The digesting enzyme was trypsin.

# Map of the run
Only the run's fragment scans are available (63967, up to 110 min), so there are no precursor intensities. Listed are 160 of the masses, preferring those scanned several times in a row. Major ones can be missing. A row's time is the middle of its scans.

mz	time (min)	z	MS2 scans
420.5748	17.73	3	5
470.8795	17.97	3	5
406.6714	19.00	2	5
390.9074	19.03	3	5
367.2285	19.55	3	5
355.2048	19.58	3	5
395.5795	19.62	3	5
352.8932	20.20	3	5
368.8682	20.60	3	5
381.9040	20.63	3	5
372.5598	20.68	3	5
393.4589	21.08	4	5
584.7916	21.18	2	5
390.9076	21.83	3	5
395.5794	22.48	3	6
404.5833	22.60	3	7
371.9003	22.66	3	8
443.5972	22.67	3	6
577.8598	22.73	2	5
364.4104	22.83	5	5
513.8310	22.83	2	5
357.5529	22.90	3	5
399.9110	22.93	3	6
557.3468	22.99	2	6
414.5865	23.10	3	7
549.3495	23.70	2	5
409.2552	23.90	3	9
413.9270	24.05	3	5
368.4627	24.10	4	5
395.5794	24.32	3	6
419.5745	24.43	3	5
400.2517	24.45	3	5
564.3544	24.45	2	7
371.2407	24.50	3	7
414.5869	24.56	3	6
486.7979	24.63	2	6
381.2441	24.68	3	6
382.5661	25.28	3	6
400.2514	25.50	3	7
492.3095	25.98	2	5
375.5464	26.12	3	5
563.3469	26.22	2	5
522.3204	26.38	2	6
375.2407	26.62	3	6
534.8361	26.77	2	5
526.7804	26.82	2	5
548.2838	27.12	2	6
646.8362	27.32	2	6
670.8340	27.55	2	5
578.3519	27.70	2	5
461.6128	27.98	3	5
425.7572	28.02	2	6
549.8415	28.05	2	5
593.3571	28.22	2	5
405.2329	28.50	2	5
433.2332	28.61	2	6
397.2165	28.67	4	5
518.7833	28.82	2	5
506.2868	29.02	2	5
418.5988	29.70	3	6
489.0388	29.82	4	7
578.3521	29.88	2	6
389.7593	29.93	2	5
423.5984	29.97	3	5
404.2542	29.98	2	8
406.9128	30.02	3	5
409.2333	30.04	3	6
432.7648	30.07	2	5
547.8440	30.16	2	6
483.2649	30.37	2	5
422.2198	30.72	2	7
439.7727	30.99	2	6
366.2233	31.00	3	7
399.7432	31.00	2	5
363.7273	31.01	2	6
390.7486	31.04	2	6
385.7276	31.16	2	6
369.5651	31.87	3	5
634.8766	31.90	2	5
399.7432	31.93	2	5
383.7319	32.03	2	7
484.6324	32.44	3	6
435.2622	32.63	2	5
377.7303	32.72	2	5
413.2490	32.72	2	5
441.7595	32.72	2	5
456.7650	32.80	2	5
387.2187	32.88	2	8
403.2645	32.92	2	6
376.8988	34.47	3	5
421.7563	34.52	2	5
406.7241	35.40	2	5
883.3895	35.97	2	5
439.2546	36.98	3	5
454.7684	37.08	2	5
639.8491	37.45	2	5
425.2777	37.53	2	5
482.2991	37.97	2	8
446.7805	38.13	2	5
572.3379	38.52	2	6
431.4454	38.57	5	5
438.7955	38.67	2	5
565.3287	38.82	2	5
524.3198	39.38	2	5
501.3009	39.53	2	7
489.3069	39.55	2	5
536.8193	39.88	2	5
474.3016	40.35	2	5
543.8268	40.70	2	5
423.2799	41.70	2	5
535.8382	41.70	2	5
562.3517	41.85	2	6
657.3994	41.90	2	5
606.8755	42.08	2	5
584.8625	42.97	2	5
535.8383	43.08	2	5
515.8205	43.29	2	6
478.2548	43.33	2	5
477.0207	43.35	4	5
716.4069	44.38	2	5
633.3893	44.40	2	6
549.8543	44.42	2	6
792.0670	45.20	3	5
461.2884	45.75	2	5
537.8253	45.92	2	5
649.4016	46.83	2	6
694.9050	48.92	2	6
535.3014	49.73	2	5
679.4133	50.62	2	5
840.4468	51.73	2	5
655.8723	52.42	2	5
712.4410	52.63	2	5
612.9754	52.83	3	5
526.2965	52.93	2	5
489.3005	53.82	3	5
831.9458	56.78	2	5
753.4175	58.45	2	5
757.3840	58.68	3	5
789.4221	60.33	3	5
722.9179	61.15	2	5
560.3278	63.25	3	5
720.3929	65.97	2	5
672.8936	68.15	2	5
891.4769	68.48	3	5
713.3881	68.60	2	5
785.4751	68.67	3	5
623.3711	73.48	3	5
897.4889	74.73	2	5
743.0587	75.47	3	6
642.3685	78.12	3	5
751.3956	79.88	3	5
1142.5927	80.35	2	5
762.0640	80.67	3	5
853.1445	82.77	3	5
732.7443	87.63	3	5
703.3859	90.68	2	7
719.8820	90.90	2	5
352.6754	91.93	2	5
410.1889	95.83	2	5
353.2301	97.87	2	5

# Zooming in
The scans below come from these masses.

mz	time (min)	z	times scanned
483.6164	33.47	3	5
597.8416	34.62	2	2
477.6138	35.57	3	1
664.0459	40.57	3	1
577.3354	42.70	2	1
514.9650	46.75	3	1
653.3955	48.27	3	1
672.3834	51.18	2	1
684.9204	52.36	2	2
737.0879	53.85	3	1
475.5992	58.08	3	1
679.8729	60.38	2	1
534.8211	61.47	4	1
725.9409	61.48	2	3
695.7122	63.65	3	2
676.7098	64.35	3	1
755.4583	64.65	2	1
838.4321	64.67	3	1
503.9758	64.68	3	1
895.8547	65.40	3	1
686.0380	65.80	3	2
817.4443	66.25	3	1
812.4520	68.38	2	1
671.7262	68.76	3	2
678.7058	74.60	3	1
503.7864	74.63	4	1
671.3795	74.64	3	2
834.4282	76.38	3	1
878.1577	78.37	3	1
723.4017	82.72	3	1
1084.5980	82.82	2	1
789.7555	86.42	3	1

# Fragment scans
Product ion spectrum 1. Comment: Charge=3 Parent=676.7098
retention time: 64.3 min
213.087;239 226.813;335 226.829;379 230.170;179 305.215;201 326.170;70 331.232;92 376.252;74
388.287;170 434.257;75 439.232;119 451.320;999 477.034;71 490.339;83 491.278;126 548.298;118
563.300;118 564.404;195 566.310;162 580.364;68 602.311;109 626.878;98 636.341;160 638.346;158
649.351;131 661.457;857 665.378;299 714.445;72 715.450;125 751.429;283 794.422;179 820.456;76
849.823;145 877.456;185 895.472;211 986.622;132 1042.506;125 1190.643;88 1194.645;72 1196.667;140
Fragment matches:
m/z 451.320: y1+
m/z 564.404: y2+
m/z 661.457: y3+
m/z 331.232: y3++
m/z 986.622: y6+
m/z 566.310: b3+
m/z 665.378: b4+
m/z 794.422: b5+
m/z 895.472: b6+
m/z 1042.506: b7+
m/z 548.298: b3-H2O+
m/z 877.456: b6-H2O+
m/z 213.087: PD internal
m/z 326.170: PDL internal
m/z 305.215: intact tag
Best hit: (tmtpro)-SSSVETM(ox)PDLPLK(tmtpro)
Match confidence: 99%

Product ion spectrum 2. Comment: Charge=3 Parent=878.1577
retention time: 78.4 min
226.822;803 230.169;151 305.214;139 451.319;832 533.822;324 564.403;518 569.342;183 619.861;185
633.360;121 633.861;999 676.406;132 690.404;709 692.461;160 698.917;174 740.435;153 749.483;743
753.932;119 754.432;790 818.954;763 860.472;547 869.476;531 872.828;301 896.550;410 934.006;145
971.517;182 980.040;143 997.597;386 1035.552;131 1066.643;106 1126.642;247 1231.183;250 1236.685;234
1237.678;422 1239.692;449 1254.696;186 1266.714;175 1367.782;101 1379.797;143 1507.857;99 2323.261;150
Fragment matches: none made
Best hit: unknown

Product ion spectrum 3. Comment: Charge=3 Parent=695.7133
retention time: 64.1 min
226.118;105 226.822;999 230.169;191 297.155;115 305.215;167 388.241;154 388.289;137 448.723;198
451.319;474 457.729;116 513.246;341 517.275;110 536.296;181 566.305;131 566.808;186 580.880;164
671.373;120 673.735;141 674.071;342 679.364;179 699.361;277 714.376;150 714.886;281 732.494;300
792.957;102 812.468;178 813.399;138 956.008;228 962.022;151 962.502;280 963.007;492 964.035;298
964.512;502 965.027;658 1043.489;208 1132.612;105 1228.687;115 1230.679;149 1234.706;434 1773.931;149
Fragment matches:
m/z 388.241: y3+
m/z 536.296: b3+
m/z 699.361: b4+
m/z 813.399: b5+
m/z 1043.489: b7+
m/z 956.008: b15++
m/z 812.468: y7-H2O+
m/z 305.215: intact tag
Best hit: (tmtpro)-SSGYNTEVILLTDGRR
Match confidence: 90%

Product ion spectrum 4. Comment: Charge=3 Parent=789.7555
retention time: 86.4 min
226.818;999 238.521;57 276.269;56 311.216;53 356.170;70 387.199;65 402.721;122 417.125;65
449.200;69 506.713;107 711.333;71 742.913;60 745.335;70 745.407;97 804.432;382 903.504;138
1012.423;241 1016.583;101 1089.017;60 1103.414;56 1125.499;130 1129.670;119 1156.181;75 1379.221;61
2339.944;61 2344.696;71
Fragment matches:
m/z 804.432: y7+
m/z 402.721: y7++
m/z 903.504: y8+
m/z 1016.583: y9+
m/z 1129.670: y10+
m/z 711.333: b4+
m/z 1012.423: b7+
m/z 1125.499: b8+
m/z 417.125: DGED internal
Best hit: (tmtpro)-SGM(ox)DGEDLILIVPQGTVFR
Match confidence: 90%

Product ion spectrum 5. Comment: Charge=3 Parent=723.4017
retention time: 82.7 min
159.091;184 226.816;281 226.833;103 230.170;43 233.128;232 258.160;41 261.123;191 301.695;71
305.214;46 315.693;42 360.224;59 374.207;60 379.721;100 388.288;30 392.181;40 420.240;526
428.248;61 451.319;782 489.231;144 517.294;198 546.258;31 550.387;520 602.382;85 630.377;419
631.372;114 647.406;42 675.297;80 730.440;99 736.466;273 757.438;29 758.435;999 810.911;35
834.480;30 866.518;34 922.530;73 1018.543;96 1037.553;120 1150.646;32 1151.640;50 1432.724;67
Fragment matches:
m/z 451.319: y1+
m/z 550.387: y2+
m/z 736.466: y3+
m/z 922.530: y5+
m/z 1037.553: y6+
m/z 1150.646: y7+
m/z 420.240: b1+
m/z 517.294: b2+
m/z 630.377: b3+
m/z 758.435: b4+
m/z 1018.543: b6+
m/z 1432.724: b10+
m/z 360.224: y3-NH3++
m/z 602.382: a3+
m/z 730.440: a4+
m/z 233.128: PY-CO internal
m/z 261.123: PY internal
m/z 374.207: PYI internal
m/z 392.181: YID internal
m/z 489.231: PYID internal
m/z 546.258: PYIDG internal
m/z 675.297: PYIDGE internal
m/z 159.091: immonium W
m/z 305.214: intact tag
Best hit: (tmtpro)-DPIQPYIDGEWVK(tmtpro)
Match confidence: 99%

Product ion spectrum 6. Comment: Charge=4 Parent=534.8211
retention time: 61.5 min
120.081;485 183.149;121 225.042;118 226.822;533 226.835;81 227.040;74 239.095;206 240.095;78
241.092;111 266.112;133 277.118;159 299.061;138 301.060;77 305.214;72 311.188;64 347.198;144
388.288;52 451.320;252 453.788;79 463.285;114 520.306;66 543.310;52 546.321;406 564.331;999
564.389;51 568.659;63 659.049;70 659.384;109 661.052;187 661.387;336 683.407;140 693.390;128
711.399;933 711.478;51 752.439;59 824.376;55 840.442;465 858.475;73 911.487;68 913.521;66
Fragment matches: none made
Best hit: no confident match

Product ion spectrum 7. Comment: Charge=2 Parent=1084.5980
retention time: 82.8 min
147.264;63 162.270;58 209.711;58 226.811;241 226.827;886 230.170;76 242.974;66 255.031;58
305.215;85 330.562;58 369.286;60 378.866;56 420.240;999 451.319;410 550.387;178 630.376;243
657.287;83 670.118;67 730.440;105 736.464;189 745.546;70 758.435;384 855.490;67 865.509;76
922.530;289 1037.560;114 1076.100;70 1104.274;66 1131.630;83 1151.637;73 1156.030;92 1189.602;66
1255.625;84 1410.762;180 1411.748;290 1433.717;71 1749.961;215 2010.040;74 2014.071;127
Same neutral mass as scan 5, in a different charge state and at about the same time. Shared peaks include that scan's b1+, b3+, b4+, y1+, y2+, y3+, y5+ and y6+.
Fragment matches:
m/z 451.319: y1+
m/z 550.387: y2+
m/z 736.464: y3+
m/z 865.509: y4+
m/z 922.530: y5+
m/z 1037.560: y6+
m/z 1410.762: y9+
m/z 420.240: b1+
m/z 630.376: b3+
m/z 758.435: b4+
m/z 855.490: b5+
m/z 1131.630: b7+
m/z 730.440: a4+
m/z 305.215: intact tag
Best hit: (tmtpro)-DPIQPYIDGEWVK(tmtpro)
Match confidence: 99%

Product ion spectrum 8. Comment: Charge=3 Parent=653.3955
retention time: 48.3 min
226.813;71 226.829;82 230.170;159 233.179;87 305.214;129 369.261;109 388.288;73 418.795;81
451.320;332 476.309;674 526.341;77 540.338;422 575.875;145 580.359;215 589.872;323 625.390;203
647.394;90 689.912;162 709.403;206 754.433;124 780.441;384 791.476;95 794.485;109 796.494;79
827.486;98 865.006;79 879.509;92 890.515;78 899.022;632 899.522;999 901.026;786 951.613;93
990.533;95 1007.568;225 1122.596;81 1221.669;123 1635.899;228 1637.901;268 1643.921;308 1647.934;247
Fragment matches:
m/z 451.320: y1+
m/z 580.359: y2+
m/z 709.403: y3+
m/z 780.441: y4+
m/z 879.509: y5+
m/z 1007.568: y6+
m/z 1122.596: y7+
m/z 1221.669: y8+
m/z 369.261: b1++
m/z 418.795: b2++
m/z 951.613: b3+
m/z 476.309: b3++
m/z 540.338: b4++
m/z 589.872: b5++
m/z 625.390: b6++
m/z 689.912: b7++
m/z 754.433: b8++
m/z 990.533: y6-NH3+
m/z 647.394: p-H2O+++
m/z 305.214: intact tag
Best hit: (tmtpro)-K(tmtpro)VDQVAEEK(tmtpro)
Match confidence: 99%

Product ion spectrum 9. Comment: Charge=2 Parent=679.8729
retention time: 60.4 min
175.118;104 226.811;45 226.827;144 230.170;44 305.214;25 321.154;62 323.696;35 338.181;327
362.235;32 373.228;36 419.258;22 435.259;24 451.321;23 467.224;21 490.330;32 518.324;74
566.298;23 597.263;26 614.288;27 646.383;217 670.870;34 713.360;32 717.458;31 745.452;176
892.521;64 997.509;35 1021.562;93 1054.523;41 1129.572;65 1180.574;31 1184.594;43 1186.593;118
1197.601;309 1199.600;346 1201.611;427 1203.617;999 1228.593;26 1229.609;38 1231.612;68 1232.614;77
Fragment matches:
m/z 175.118: y1+
m/z 338.181: y2+
m/z 467.224: y3+
m/z 614.288: y4+
m/z 713.360: y5+
m/z 997.509: y8+
m/z 362.235: b1+
m/z 419.258: b2+
m/z 518.324: b3+
m/z 646.383: b4+
m/z 745.452: b5+
m/z 892.521: b6+
m/z 1021.562: b7+
m/z 321.154: y2-NH3+
m/z 597.263: y4-NH3+
m/z 490.330: a3+
m/z 717.458: a5+
m/z 670.870: p-H2O++
m/z 305.214: intact tag
Best hit: (tmtpro)-GGVQVFEYR
Match confidence: 99%

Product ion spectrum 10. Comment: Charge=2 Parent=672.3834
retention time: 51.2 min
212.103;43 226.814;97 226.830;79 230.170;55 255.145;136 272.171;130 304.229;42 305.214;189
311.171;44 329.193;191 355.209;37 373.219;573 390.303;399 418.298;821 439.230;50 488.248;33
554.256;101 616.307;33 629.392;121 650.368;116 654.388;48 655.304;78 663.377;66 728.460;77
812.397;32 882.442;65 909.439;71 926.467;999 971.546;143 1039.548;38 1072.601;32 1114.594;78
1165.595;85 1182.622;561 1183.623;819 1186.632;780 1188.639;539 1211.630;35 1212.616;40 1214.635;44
Fragment matches:
m/z 272.171: y2+
m/z 373.219: y3+
m/z 488.248: y4+
m/z 616.307: y5+
m/z 926.467: y8+
m/z 418.298: b1+
m/z 629.392: b3+
m/z 728.460: b4+
m/z 971.546: b6+
m/z 1072.601: b7+
m/z 255.145: y2-NH3+
m/z 355.209: y3-H2O+
m/z 909.439: y8-NH3+
m/z 390.303: a1+
m/z 663.377: p-H2O++
m/z 212.103: PN internal
m/z 311.171: PNV internal
m/z 439.230: PNVQ internal
m/z 554.256: PNVQD internal
m/z 655.304: PNVQDT internal
m/z 305.214: intact tag
Best hit: (tmtpro)-IPNVQDTPR
Match confidence: 99%

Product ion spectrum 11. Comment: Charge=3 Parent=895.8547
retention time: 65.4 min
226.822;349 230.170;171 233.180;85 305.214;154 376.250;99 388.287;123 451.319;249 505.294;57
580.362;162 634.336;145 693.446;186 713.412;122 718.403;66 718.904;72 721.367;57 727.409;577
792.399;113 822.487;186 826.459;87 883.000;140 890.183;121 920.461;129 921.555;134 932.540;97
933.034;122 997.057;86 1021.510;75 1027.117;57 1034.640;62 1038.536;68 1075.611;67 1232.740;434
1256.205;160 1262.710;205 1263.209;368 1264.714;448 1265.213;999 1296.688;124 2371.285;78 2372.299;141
Fragment matches:
m/z 451.319: y1+
m/z 580.362: y2+
m/z 693.446: y3+
m/z 822.487: y4+
m/z 921.555: y5+
m/z 1034.640: y6+
m/z 1232.740: y8+
m/z 376.250: b1+
m/z 505.294: b2+
m/z 634.336: b3+
m/z 721.367: b4+
m/z 792.399: b5+
m/z 920.461: b6+
m/z 1021.510: b7+
m/z 727.409: b8++
m/z 826.459: b10++
m/z 883.000: b11++
m/z 932.540: b12++
m/z 997.057: b13++
m/z 718.403: b8-H2O++
m/z 890.183: p-NH3+++
m/z 305.214: intact tag
m/z 718.904: b8-H2O++ 13C
m/z 933.034: b12++ 13C
Best hit: (tmtpro)-AEESAQTK(tmtpro)PTLVELEK(tmtpro)
Match confidence: 99%

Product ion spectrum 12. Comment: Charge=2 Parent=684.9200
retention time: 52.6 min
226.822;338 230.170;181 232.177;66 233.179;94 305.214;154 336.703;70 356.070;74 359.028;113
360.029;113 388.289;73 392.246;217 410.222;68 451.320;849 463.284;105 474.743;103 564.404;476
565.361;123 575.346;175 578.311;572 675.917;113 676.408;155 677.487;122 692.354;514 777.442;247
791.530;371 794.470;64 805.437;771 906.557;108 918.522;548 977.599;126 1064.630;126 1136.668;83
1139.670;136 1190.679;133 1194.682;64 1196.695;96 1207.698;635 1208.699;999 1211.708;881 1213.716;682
Fragment matches:
m/z 451.320: y1+
m/z 564.404: y2+
m/z 677.487: y3+
m/z 791.530: y4+
m/z 906.557: y5+
m/z 977.599: y6+
m/z 392.246: b1+
m/z 463.284: b2+
m/z 578.311: b3+
m/z 692.354: b4+
m/z 805.437: b5+
m/z 918.522: b6+
m/z 777.442: a5+
m/z 675.917: p-H2O++
m/z 676.408: p-NH3++
m/z 305.214: intact tag
Best hit: (tmtpro)-SADNIIK(tmtpro)
Match confidence: 99%

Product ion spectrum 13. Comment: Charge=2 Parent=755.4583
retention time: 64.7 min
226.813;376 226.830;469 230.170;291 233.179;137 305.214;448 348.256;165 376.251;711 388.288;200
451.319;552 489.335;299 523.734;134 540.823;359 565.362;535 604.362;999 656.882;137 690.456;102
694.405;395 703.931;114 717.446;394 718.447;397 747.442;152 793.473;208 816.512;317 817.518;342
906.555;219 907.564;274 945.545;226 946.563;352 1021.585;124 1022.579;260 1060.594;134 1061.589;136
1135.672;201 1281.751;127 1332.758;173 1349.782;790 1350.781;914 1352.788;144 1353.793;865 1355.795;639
Fragment matches:
m/z 451.319: y1+
m/z 565.362: y2+
m/z 694.405: y3+
m/z 793.473: y4+
m/z 906.555: y5+
m/z 1021.585: y6+
m/z 376.251: b1+
m/z 489.335: b2+
m/z 604.362: b3+
m/z 717.446: b4+
m/z 816.512: b5+
m/z 348.256: a1+
m/z 305.214: intact tag
Best hit: (tmtpro)-AIDIVENK(tmtpro)
Match confidence: 99%

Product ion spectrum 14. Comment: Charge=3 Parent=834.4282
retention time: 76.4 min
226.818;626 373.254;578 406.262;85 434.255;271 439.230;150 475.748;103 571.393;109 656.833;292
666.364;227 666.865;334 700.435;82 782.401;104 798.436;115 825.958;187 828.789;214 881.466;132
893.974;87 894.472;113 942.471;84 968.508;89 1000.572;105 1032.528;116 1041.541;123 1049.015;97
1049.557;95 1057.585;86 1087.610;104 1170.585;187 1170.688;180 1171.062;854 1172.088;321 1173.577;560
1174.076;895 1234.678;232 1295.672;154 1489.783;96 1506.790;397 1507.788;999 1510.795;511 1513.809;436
Fragment matches:
m/z 439.230: y3+
m/z 942.471: y7+
m/z 1041.541: y8+
m/z 656.833: y10++
m/z 406.262: b1+
m/z 798.436: b5+
m/z 893.974: b13++
m/z 894.472: b13++ 13C
Best hit: (tmtpro)-TAGTYYLDRDVINFETYR
Match confidence: 90%
Probably co-isolated: (tmtpro)-EFSNVSVIDVVR/2 at m/z 834.47, with y3+ 373.254, y6+ 700.435, b4+ 782.401, b5+ 881.466, b6+ 968.508, y10+ 1087.610, y11+ 1234.678

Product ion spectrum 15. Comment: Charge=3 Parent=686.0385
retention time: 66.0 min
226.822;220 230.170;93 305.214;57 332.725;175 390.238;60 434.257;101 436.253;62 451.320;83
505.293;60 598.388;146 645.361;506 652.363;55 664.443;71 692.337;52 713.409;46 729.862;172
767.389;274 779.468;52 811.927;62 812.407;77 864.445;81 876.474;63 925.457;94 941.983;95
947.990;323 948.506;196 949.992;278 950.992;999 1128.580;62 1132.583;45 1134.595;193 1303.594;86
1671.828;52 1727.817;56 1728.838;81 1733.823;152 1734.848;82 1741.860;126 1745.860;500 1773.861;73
Fragment matches:
m/z 451.320: y1+
m/z 598.388: y2+
m/z 713.409: y3+
m/z 876.474: y4+
m/z 645.361: y8++
m/z 811.927: y11++
m/z 434.257: b1+
m/z 505.293: b2+
m/z 652.363: b3+
m/z 767.389: b4+
m/z 925.457: b6+
m/z 729.862: b10++
m/z 305.214: intact tag
Best hit: (tmtpro)-EAFDTGVRYDFK(tmtpro)
Match confidence: 99%

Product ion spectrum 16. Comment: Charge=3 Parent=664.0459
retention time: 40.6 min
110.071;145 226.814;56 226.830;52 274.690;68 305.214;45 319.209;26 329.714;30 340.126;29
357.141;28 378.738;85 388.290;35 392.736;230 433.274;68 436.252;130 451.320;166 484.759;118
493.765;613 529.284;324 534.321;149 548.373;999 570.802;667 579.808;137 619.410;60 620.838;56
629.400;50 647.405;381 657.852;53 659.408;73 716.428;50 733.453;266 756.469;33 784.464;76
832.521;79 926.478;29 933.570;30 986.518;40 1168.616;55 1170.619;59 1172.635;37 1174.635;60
Fragment matches:
m/z 451.320: y1+
m/z 548.373: y2+
m/z 274.690: y2++
m/z 733.453: y4+
m/z 832.521: y5+
m/z 933.570: y6+
m/z 433.274: b1+
m/z 534.321: b2+
m/z 647.405: b3+
m/z 784.464: b4+
m/z 392.736: b4++
m/z 436.252: b5++
m/z 986.518: b6+
m/z 493.765: b6++
m/z 529.284: b7++
m/z 579.808: b8++
m/z 657.852: b10++
m/z 659.408: y3-NH3+
m/z 716.428: y4-NH3+
m/z 629.400: b3-H2O+
m/z 484.759: b6-H2O++
m/z 570.802: b8-H2O++
m/z 619.410: a3+
m/z 756.469: a4+
m/z 340.126: HSD internal
m/z 110.071: immonium H
m/z 305.214: intact tag
Best hit: (tmtpro)-QTLHSDATVGQPK(tmtpro)
Match confidence: 99%

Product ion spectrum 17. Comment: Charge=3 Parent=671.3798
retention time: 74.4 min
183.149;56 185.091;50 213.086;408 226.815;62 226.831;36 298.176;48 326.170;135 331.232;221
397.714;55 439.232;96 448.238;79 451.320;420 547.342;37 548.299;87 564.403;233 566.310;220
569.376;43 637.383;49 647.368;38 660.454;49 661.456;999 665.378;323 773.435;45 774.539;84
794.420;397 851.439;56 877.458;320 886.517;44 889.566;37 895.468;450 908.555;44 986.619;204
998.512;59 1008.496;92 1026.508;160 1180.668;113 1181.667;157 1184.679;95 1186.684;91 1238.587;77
Against scan 1, the neutral mass is about 15.99 Da lighter. Shared peaks include scan 1's b4+, b5+, b6+, y1+, y2+, y3+, y3++ and y6+. Shifted by that mass: that scan's b7+ to 1026.508.
Fragment matches:
m/z 451.320: y1+
m/z 564.403: y2+
m/z 661.456: y3+
m/z 331.232: y3++
m/z 774.539: y4+
m/z 889.566: y5+
m/z 986.619: y6+
m/z 566.310: b3+
m/z 665.378: b4+
m/z 794.420: b5+
m/z 895.468: b6+
m/z 1026.508: b7+
m/z 1238.587: b9+
m/z 548.299: b3-H2O+
m/z 647.368: b4-H2O+
m/z 877.458: b6-H2O+
m/z 1008.496: b7-H2O+
m/z 637.383: a4+
m/z 998.512: a7+
m/z 185.091: PD-CO internal
m/z 213.086: PD internal
m/z 326.170: PDL internal
Best hit: (tmtpro)-SSSVETMPDLPLK(tmtpro)
Match confidence: 99%
Probably co-isolated: (tmtpro)-ELPELPIAR/2 at m/z 671.41, with b2+ 547.342, y5+ 569.376, b4+ 773.435, b5+ 886.517, y8+ 908.555

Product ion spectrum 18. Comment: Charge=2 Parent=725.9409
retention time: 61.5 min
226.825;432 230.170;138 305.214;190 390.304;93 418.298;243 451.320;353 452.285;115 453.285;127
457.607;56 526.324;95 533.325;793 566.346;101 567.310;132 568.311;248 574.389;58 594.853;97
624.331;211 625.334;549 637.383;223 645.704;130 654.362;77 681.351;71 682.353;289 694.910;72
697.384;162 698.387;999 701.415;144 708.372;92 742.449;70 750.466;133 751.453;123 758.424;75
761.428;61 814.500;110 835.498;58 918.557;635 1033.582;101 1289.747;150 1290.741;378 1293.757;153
Fragment matches:
m/z 451.320: y1+
m/z 566.346: y2+
m/z 637.383: y3+
m/z 750.466: y4+
m/z 918.557: y6+
m/z 1033.582: y7+
m/z 418.298: b1+
m/z 533.325: b2+
m/z 701.415: b4+
m/z 814.500: b5+
m/z 390.304: a1+
m/z 305.214: intact tag
Best hit: (tmtpro)-IDPALADK(tmtpro)
Match confidence: 99%

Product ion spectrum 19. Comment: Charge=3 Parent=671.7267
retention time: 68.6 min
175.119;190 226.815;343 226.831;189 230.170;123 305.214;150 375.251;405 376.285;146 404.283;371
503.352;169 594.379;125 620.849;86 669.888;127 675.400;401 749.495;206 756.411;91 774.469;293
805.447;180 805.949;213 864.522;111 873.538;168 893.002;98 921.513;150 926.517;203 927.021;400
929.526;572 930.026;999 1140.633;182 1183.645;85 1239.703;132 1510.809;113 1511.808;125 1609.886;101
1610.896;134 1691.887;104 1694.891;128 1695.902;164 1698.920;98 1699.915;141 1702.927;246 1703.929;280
Fragment matches:
m/z 175.119: y1+
m/z 749.495: y4+
m/z 375.251: y4++
m/z 864.522: y5+
m/z 1140.633: y7+
m/z 1239.703: y8+
m/z 669.888: y9++
m/z 1510.809: y11+
m/z 1609.886: y12+
m/z 805.447: y12++
m/z 404.283: b1+
m/z 503.352: b2+
m/z 675.400: b4+
m/z 774.469: b5+
m/z 873.538: b6+
m/z 376.285: a1+
m/z 305.214: intact tag
m/z 805.949: y12++ 13C
m/z 1511.808: y11+ 13C
m/z 1610.896: y12+ 13C
Best hit: (tmtpro)-VVGDVVFEDAAK(tmtpro)R
Match confidence: 99%

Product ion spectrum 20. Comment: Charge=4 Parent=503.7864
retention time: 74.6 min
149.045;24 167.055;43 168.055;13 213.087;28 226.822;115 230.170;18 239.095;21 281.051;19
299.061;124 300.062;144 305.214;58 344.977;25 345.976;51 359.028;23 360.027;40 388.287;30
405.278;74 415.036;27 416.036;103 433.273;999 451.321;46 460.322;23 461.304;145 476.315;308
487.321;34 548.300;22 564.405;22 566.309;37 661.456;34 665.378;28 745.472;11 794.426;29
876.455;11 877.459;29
The same neutral mass as scan 17, in a different charge state and at about the same time. Shared peaks include that scan's b3+, b4+, b5+, y1+, y2+ and y3+.
Fragment matches:
m/z 451.321: y1+
m/z 564.405: y2+
m/z 661.456: y3+
m/z 566.309: b3+
m/z 665.378: b4+
m/z 794.426: b5+
m/z 548.300: b3-H2O+
m/z 877.459: b6-H2O+
m/z 305.214: intact tag
Best hit: (tmtpro)-SSSVETMPDLPLK(tmtpro)
Match confidence: 90%

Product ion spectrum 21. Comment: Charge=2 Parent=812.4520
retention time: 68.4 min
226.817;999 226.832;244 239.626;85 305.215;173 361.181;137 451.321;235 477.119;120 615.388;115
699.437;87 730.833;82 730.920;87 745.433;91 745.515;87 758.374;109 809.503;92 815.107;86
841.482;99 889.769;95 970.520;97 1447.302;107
Fragment matches: none made
Best hit: not identified

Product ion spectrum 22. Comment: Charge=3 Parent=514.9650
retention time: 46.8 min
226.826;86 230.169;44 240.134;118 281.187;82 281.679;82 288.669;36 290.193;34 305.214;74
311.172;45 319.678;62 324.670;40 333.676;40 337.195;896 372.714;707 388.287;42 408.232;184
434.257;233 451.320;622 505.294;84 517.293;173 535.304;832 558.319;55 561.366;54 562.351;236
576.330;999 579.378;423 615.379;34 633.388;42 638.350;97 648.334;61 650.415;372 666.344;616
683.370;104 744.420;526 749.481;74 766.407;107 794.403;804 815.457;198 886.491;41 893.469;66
Fragment matches:
m/z 451.320: y1+
m/z 579.378: y2+
m/z 290.193: y2++
m/z 650.415: y3+
m/z 749.481: y4+
m/z 434.257: b1+
m/z 535.304: b2+
m/z 666.344: b3+
m/z 794.403: b4+
m/z 893.469: b5+
m/z 561.366: y2-H2O+
m/z 562.351: y2-NH3+
m/z 281.679: y2-NH3++
m/z 633.388: y3-NH3+
m/z 517.293: b2-H2O+
m/z 648.334: b3-H2O+
m/z 638.350: a3+
m/z 766.407: a4+
m/z 305.214: intact tag
Best hit: (tmtpro)-ETMQVAQK(tmtpro)
Match confidence: 99%

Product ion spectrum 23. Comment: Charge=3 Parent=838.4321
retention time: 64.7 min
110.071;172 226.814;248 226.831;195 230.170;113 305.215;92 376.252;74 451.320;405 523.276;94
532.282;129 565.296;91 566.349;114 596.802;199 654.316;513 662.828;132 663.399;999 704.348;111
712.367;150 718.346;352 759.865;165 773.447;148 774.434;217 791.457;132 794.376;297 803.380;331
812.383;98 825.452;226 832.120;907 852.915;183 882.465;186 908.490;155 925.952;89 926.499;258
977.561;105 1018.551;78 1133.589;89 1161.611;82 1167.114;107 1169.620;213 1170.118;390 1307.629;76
Fragment matches:
m/z 451.320: y1+
m/z 566.349: y2+
m/z 663.399: y3+
m/z 791.457: y4+
m/z 977.561: y6+
m/z 565.296: b2+
m/z 712.367: b3+
m/z 825.452: b4+
m/z 926.499: b5+
m/z 532.282: b6++
m/z 596.802: b7++
m/z 1307.629: b8+
m/z 654.316: b8++
m/z 718.346: b9++
m/z 812.383: b11++
m/z 925.952: b13++
m/z 773.447: y4-H2O+
m/z 774.434: y4-NH3+
m/z 908.490: b5-H2O+
m/z 523.276: b6-H2O++
m/z 759.865: b10-H2O++
m/z 803.380: b11-H2O++
m/z 852.915: b12-H2O++
m/z 110.071: immonium H
m/z 305.215: intact tag
Best hit: (tmtpro)-MEFLTHEDQTSVQPDK(tmtpro)
Match confidence: 99%

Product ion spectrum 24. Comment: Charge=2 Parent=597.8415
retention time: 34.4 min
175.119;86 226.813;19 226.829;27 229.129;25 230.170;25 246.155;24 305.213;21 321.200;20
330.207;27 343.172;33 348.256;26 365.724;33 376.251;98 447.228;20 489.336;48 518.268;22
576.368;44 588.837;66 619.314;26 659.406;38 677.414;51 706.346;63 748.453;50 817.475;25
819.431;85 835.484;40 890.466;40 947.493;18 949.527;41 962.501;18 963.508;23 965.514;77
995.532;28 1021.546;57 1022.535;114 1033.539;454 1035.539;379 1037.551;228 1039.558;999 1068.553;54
Fragment matches:
m/z 175.119: y1+
m/z 246.155: y2+
m/z 447.228: y4+
m/z 518.268: y5+
m/z 619.314: y6+
m/z 706.346: y7+
m/z 819.431: y8+
m/z 376.251: b1+
m/z 489.336: b2+
m/z 576.368: b3+
m/z 677.414: b4+
m/z 748.453: b5+
m/z 835.484: b6+
m/z 949.527: b7+
m/z 229.129: y2-NH3+
m/z 343.172: y3-NH3+
m/z 659.406: b4-H2O+
m/z 817.475: b6-H2O+
m/z 348.256: a1+
m/z 588.837: p-H2O++
m/z 305.213: intact tag
Best hit: (tmtpro)-ALSTASNAR
Match confidence: 99%

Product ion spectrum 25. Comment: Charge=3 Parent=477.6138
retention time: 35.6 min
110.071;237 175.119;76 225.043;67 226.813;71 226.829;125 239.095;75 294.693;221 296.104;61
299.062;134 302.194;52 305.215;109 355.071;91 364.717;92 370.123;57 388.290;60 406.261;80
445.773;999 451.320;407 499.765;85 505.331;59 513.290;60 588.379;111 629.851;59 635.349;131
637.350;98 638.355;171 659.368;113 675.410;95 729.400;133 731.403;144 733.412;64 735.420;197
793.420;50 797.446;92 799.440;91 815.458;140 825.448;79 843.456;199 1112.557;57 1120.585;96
Fragment matches:
m/z 451.320: y1+
m/z 588.379: y2+
m/z 294.693: y2++
m/z 675.410: y3+
m/z 513.290: y7++
m/z 406.261: b1+
m/z 505.331: b2+
m/z 659.368: b4+
m/z 843.456: b6+
m/z 825.448: b6-H2O+
m/z 815.458: a6+
m/z 110.071: immonium H
m/z 305.215: intact tag
Best hit: (tmtpro)-TVD(-h2o)GPSHK(tmtpro)
Match confidence: 85%

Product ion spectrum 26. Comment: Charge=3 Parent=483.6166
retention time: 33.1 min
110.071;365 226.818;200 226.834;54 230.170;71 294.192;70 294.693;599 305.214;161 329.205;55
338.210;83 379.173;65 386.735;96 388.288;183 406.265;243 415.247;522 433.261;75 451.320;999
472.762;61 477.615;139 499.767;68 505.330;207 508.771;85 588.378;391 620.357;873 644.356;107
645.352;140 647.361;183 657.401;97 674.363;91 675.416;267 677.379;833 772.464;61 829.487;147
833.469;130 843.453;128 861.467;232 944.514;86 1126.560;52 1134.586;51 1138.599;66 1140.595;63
Against scan 25, this peptide measures about 18.01 Da heavier. The peaks in common include scan 25's b1+, b2+, y1+, y2+, y2++ and y3+. Shifted by that mass: scan 25's b4+ to 677.379, b6+ to 861.467.
Fragment matches:
m/z 451.320: y1+
m/z 588.378: y2+
m/z 294.693: y2++
m/z 675.416: y3+
m/z 338.210: y3++
m/z 772.464: y4+
m/z 386.735: y4++
m/z 829.487: y5+
m/z 415.247: y5++
m/z 944.514: y6+
m/z 472.762: y6++
m/z 406.265: b1+
m/z 505.330: b2+
m/z 620.357: b3+
m/z 677.379: b4+
m/z 861.467: b6+
m/z 499.767: b7++
m/z 657.401: y3-H2O+
m/z 329.205: y3-H2O++
m/z 843.453: b6-H2O+
m/z 833.469: a6+
m/z 477.615: p-H2O+++
m/z 379.173: GPSH internal
m/z 110.071: immonium H
m/z 305.214: intact tag
Best hit: (tmtpro)-TVDGPSHK(tmtpro)
Match confidence: 99%

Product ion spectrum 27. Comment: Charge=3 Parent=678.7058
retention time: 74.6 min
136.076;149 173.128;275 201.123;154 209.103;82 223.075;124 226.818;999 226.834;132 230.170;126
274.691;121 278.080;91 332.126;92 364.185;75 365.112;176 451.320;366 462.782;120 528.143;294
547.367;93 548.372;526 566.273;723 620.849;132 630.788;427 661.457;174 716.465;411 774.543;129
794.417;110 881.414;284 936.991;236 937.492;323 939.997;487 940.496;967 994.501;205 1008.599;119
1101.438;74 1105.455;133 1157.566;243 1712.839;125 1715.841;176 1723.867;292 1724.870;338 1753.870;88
Fragment matches:
m/z 451.320: y1+
m/z 661.457: y3+
m/z 774.543: y4+
m/z 1008.599: y6+
m/z 620.849: y8++
m/z 794.417: b5+
Best hit: (tmtpro)-SSSVETMPDLPLK(tmtpro) + a sodium ion in place of a proton (+21.982 Da) (site open)
Match confidence: 25%
Also possible: (tmtpro)-SSSVETMPDLLPK(tmtpro) plus a sodium ion in place of a proton (+21.982 Da), site not determined 15%
These differ by one swap of neighbours.

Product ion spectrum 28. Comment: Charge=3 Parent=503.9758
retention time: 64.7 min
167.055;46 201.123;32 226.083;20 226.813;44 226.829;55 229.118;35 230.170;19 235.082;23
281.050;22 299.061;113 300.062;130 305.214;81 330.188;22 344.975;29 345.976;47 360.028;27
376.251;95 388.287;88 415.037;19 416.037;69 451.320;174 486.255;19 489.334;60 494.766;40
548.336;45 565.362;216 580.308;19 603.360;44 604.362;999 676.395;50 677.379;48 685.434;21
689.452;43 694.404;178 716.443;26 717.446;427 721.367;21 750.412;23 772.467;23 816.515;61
Same neutral mass as scan 13, in a different charge state and at about the same time. Recurring here: scan 13's b1+, b2+, b3+, b4+, b5+, y1+, y2+ and y3+.
Fragment matches:
m/z 451.320: y1+
m/z 565.362: y2+
m/z 694.404: y3+
m/z 376.251: b1+
m/z 489.334: b2+
m/z 604.362: b3+
m/z 717.446: b4+
m/z 816.515: b5+
m/z 548.336: y2-NH3+
m/z 676.395: y3-H2O+
m/z 677.379: y3-NH3+
m/z 689.452: a4+
m/z 201.123: ID-CO internal
m/z 229.118: ID internal
m/z 305.214: intact tag
Best hit: (tmtpro)-AIDIVENK(tmtpro)
Match confidence: 99%

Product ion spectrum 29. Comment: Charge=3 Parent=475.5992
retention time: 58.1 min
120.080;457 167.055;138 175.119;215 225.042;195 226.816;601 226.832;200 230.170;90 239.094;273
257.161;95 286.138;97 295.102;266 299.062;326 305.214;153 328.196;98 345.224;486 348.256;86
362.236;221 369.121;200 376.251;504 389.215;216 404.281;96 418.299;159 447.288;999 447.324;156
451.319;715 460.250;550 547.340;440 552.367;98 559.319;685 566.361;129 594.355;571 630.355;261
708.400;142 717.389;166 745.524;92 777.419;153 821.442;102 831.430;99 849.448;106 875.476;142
Fragment matches:
m/z 175.119: y1+
m/z 345.224: y3+
m/z 460.250: y4+
m/z 559.319: y5+
m/z 630.355: y6+
m/z 717.389: y7+
m/z 831.430: y8+
m/z 376.251: b1+
m/z 447.288: b2+
m/z 594.355: b3+
m/z 708.400: b4+
m/z 257.161: y2-NH3+
m/z 328.196: y3-NH3+
m/z 777.419: b5-H2O+
m/z 849.448: b6-NH3+
m/z 348.256: a1+
m/z 566.361: a3+
m/z 286.138: AVD internal
m/z 120.080: immonium F
m/z 305.214: intact tag
Best hit: (tmtpro)-AAFNSAVDAVR
Match confidence: 99%

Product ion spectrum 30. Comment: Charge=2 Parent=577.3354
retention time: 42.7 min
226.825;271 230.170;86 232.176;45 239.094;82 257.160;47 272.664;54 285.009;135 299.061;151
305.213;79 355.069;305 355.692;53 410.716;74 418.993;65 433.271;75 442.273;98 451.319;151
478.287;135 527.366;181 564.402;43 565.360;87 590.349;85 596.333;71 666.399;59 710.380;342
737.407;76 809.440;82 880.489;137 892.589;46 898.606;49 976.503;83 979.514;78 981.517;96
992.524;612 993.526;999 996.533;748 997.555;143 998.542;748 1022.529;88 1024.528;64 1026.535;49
Fragment matches:
m/z 433.271: b2+
m/z 596.333: b3+
m/z 710.380: b4+
m/z 809.440: b5+
m/z 880.489: b6+
m/z 257.160: y2-NH3+
m/z 305.213: intact tag
Best hit: (tmtpro)-GAYNVAVR
Match confidence: 90%

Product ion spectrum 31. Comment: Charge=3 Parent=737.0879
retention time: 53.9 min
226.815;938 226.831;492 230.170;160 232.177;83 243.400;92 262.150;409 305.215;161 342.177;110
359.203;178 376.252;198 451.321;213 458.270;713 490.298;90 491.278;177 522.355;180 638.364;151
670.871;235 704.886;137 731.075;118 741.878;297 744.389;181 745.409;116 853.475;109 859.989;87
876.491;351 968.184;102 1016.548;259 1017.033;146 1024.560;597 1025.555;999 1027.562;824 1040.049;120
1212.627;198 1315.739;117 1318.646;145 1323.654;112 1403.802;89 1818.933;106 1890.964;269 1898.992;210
Fragment matches:
m/z 262.150: y2+
m/z 359.203: y3+
m/z 458.270: y4+
m/z 1403.802: y10+
m/z 859.989: y13++
m/z 376.252: b1+
m/z 491.278: b2+
m/z 876.491: b11++
m/z 342.177: y3-NH3+
m/z 731.075: p-H2O+++
m/z 305.215: intact tag
Best hit: (tmtpro)-ADTTLNNGLK(tmtpro)DVPSR
Match confidence: 70%

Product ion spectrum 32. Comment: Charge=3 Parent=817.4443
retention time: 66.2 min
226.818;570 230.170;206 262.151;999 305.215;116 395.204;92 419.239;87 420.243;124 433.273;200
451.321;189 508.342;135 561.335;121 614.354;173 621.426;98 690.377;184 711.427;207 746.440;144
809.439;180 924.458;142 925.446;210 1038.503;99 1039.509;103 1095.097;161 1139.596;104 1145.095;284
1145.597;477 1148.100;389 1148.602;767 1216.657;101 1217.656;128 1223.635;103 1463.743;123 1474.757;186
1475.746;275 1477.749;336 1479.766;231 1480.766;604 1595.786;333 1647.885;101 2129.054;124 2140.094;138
Fragment matches:
m/z 262.151: y2+
m/z 614.354: y8++
m/z 1647.885: y12+
m/z 433.273: b1+
m/z 561.335: b2+
m/z 690.377: b3+
m/z 1223.635: b8+
m/z 1095.097: b14++
m/z 305.215: intact tag
Best hit: (tmtpro)-QQEIAFSDK(tmtpro)LYAADSR
Match confidence: 90%

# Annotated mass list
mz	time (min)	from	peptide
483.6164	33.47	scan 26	(tmtpro)-TVDGPSHK(tmtpro)
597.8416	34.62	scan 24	(tmtpro)-ALSTASNAR
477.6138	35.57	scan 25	(tmtpro)-TVD(-h2o)GPSHK(tmtpro)
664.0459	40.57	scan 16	(tmtpro)-QTLHSDATVGQPK(tmtpro)
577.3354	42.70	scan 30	(tmtpro)-GAYNVAVR
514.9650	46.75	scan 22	(tmtpro)-ETMQVAQK(tmtpro)
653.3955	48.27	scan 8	(tmtpro)-K(tmtpro)VDQVAEEK(tmtpro)
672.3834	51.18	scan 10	(tmtpro)-IPNVQDTPR
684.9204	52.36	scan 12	(tmtpro)-SADNIIK(tmtpro)
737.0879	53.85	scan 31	(tmtpro)-ADTTLNNGLK(tmtpro)DVPSR (uncertain)
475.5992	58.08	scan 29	(tmtpro)-AAFNSAVDAVR
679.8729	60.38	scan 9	(tmtpro)-GGVQVFEYR
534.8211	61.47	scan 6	unassigned
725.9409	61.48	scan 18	(tmtpro)-IDPALADK(tmtpro)
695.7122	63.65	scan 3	(tmtpro)-SSGYNTEVILLTDGRR
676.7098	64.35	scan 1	(tmtpro)-SSSVETM(ox)PDLPLK(tmtpro)
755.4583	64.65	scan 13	(tmtpro)-AIDIVENK(tmtpro)
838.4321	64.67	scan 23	(tmtpro)-MEFLTHEDQTSVQPDK(tmtpro)
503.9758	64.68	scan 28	(tmtpro)-AIDIVENK(tmtpro)
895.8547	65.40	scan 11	(tmtpro)-AEESAQTK(tmtpro)PTLVELEK(tmtpro)
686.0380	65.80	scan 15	(tmtpro)-EAFDTGVRYDFK(tmtpro)
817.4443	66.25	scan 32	(tmtpro)-QQEIAFSDK(tmtpro)LYAADSR
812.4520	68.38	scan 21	unassigned
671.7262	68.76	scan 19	(tmtpro)-VVGDVVFEDAAK(tmtpro)R
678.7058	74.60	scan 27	(tmtpro)-SSSVETMPDLPLK(tmtpro), carrying a sodium ion in place of a proton (+21.982 Da) at an undetermined site (only a guess)
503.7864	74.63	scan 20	(tmtpro)-SSSVETMPDLPLK(tmtpro)
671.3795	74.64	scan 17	(tmtpro)-SSSVETMPDLPLK(tmtpro)
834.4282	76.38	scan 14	(tmtpro)-TAGTYYLDRDVINFETYR
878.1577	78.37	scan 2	unassigned
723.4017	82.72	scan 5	(tmtpro)-DPIQPYIDGEWVK(tmtpro)
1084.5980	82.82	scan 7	(tmtpro)-DPIQPYIDGEWVK(tmtpro)
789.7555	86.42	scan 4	(tmtpro)-SGM(ox)DGEDLILIVPQGTVFR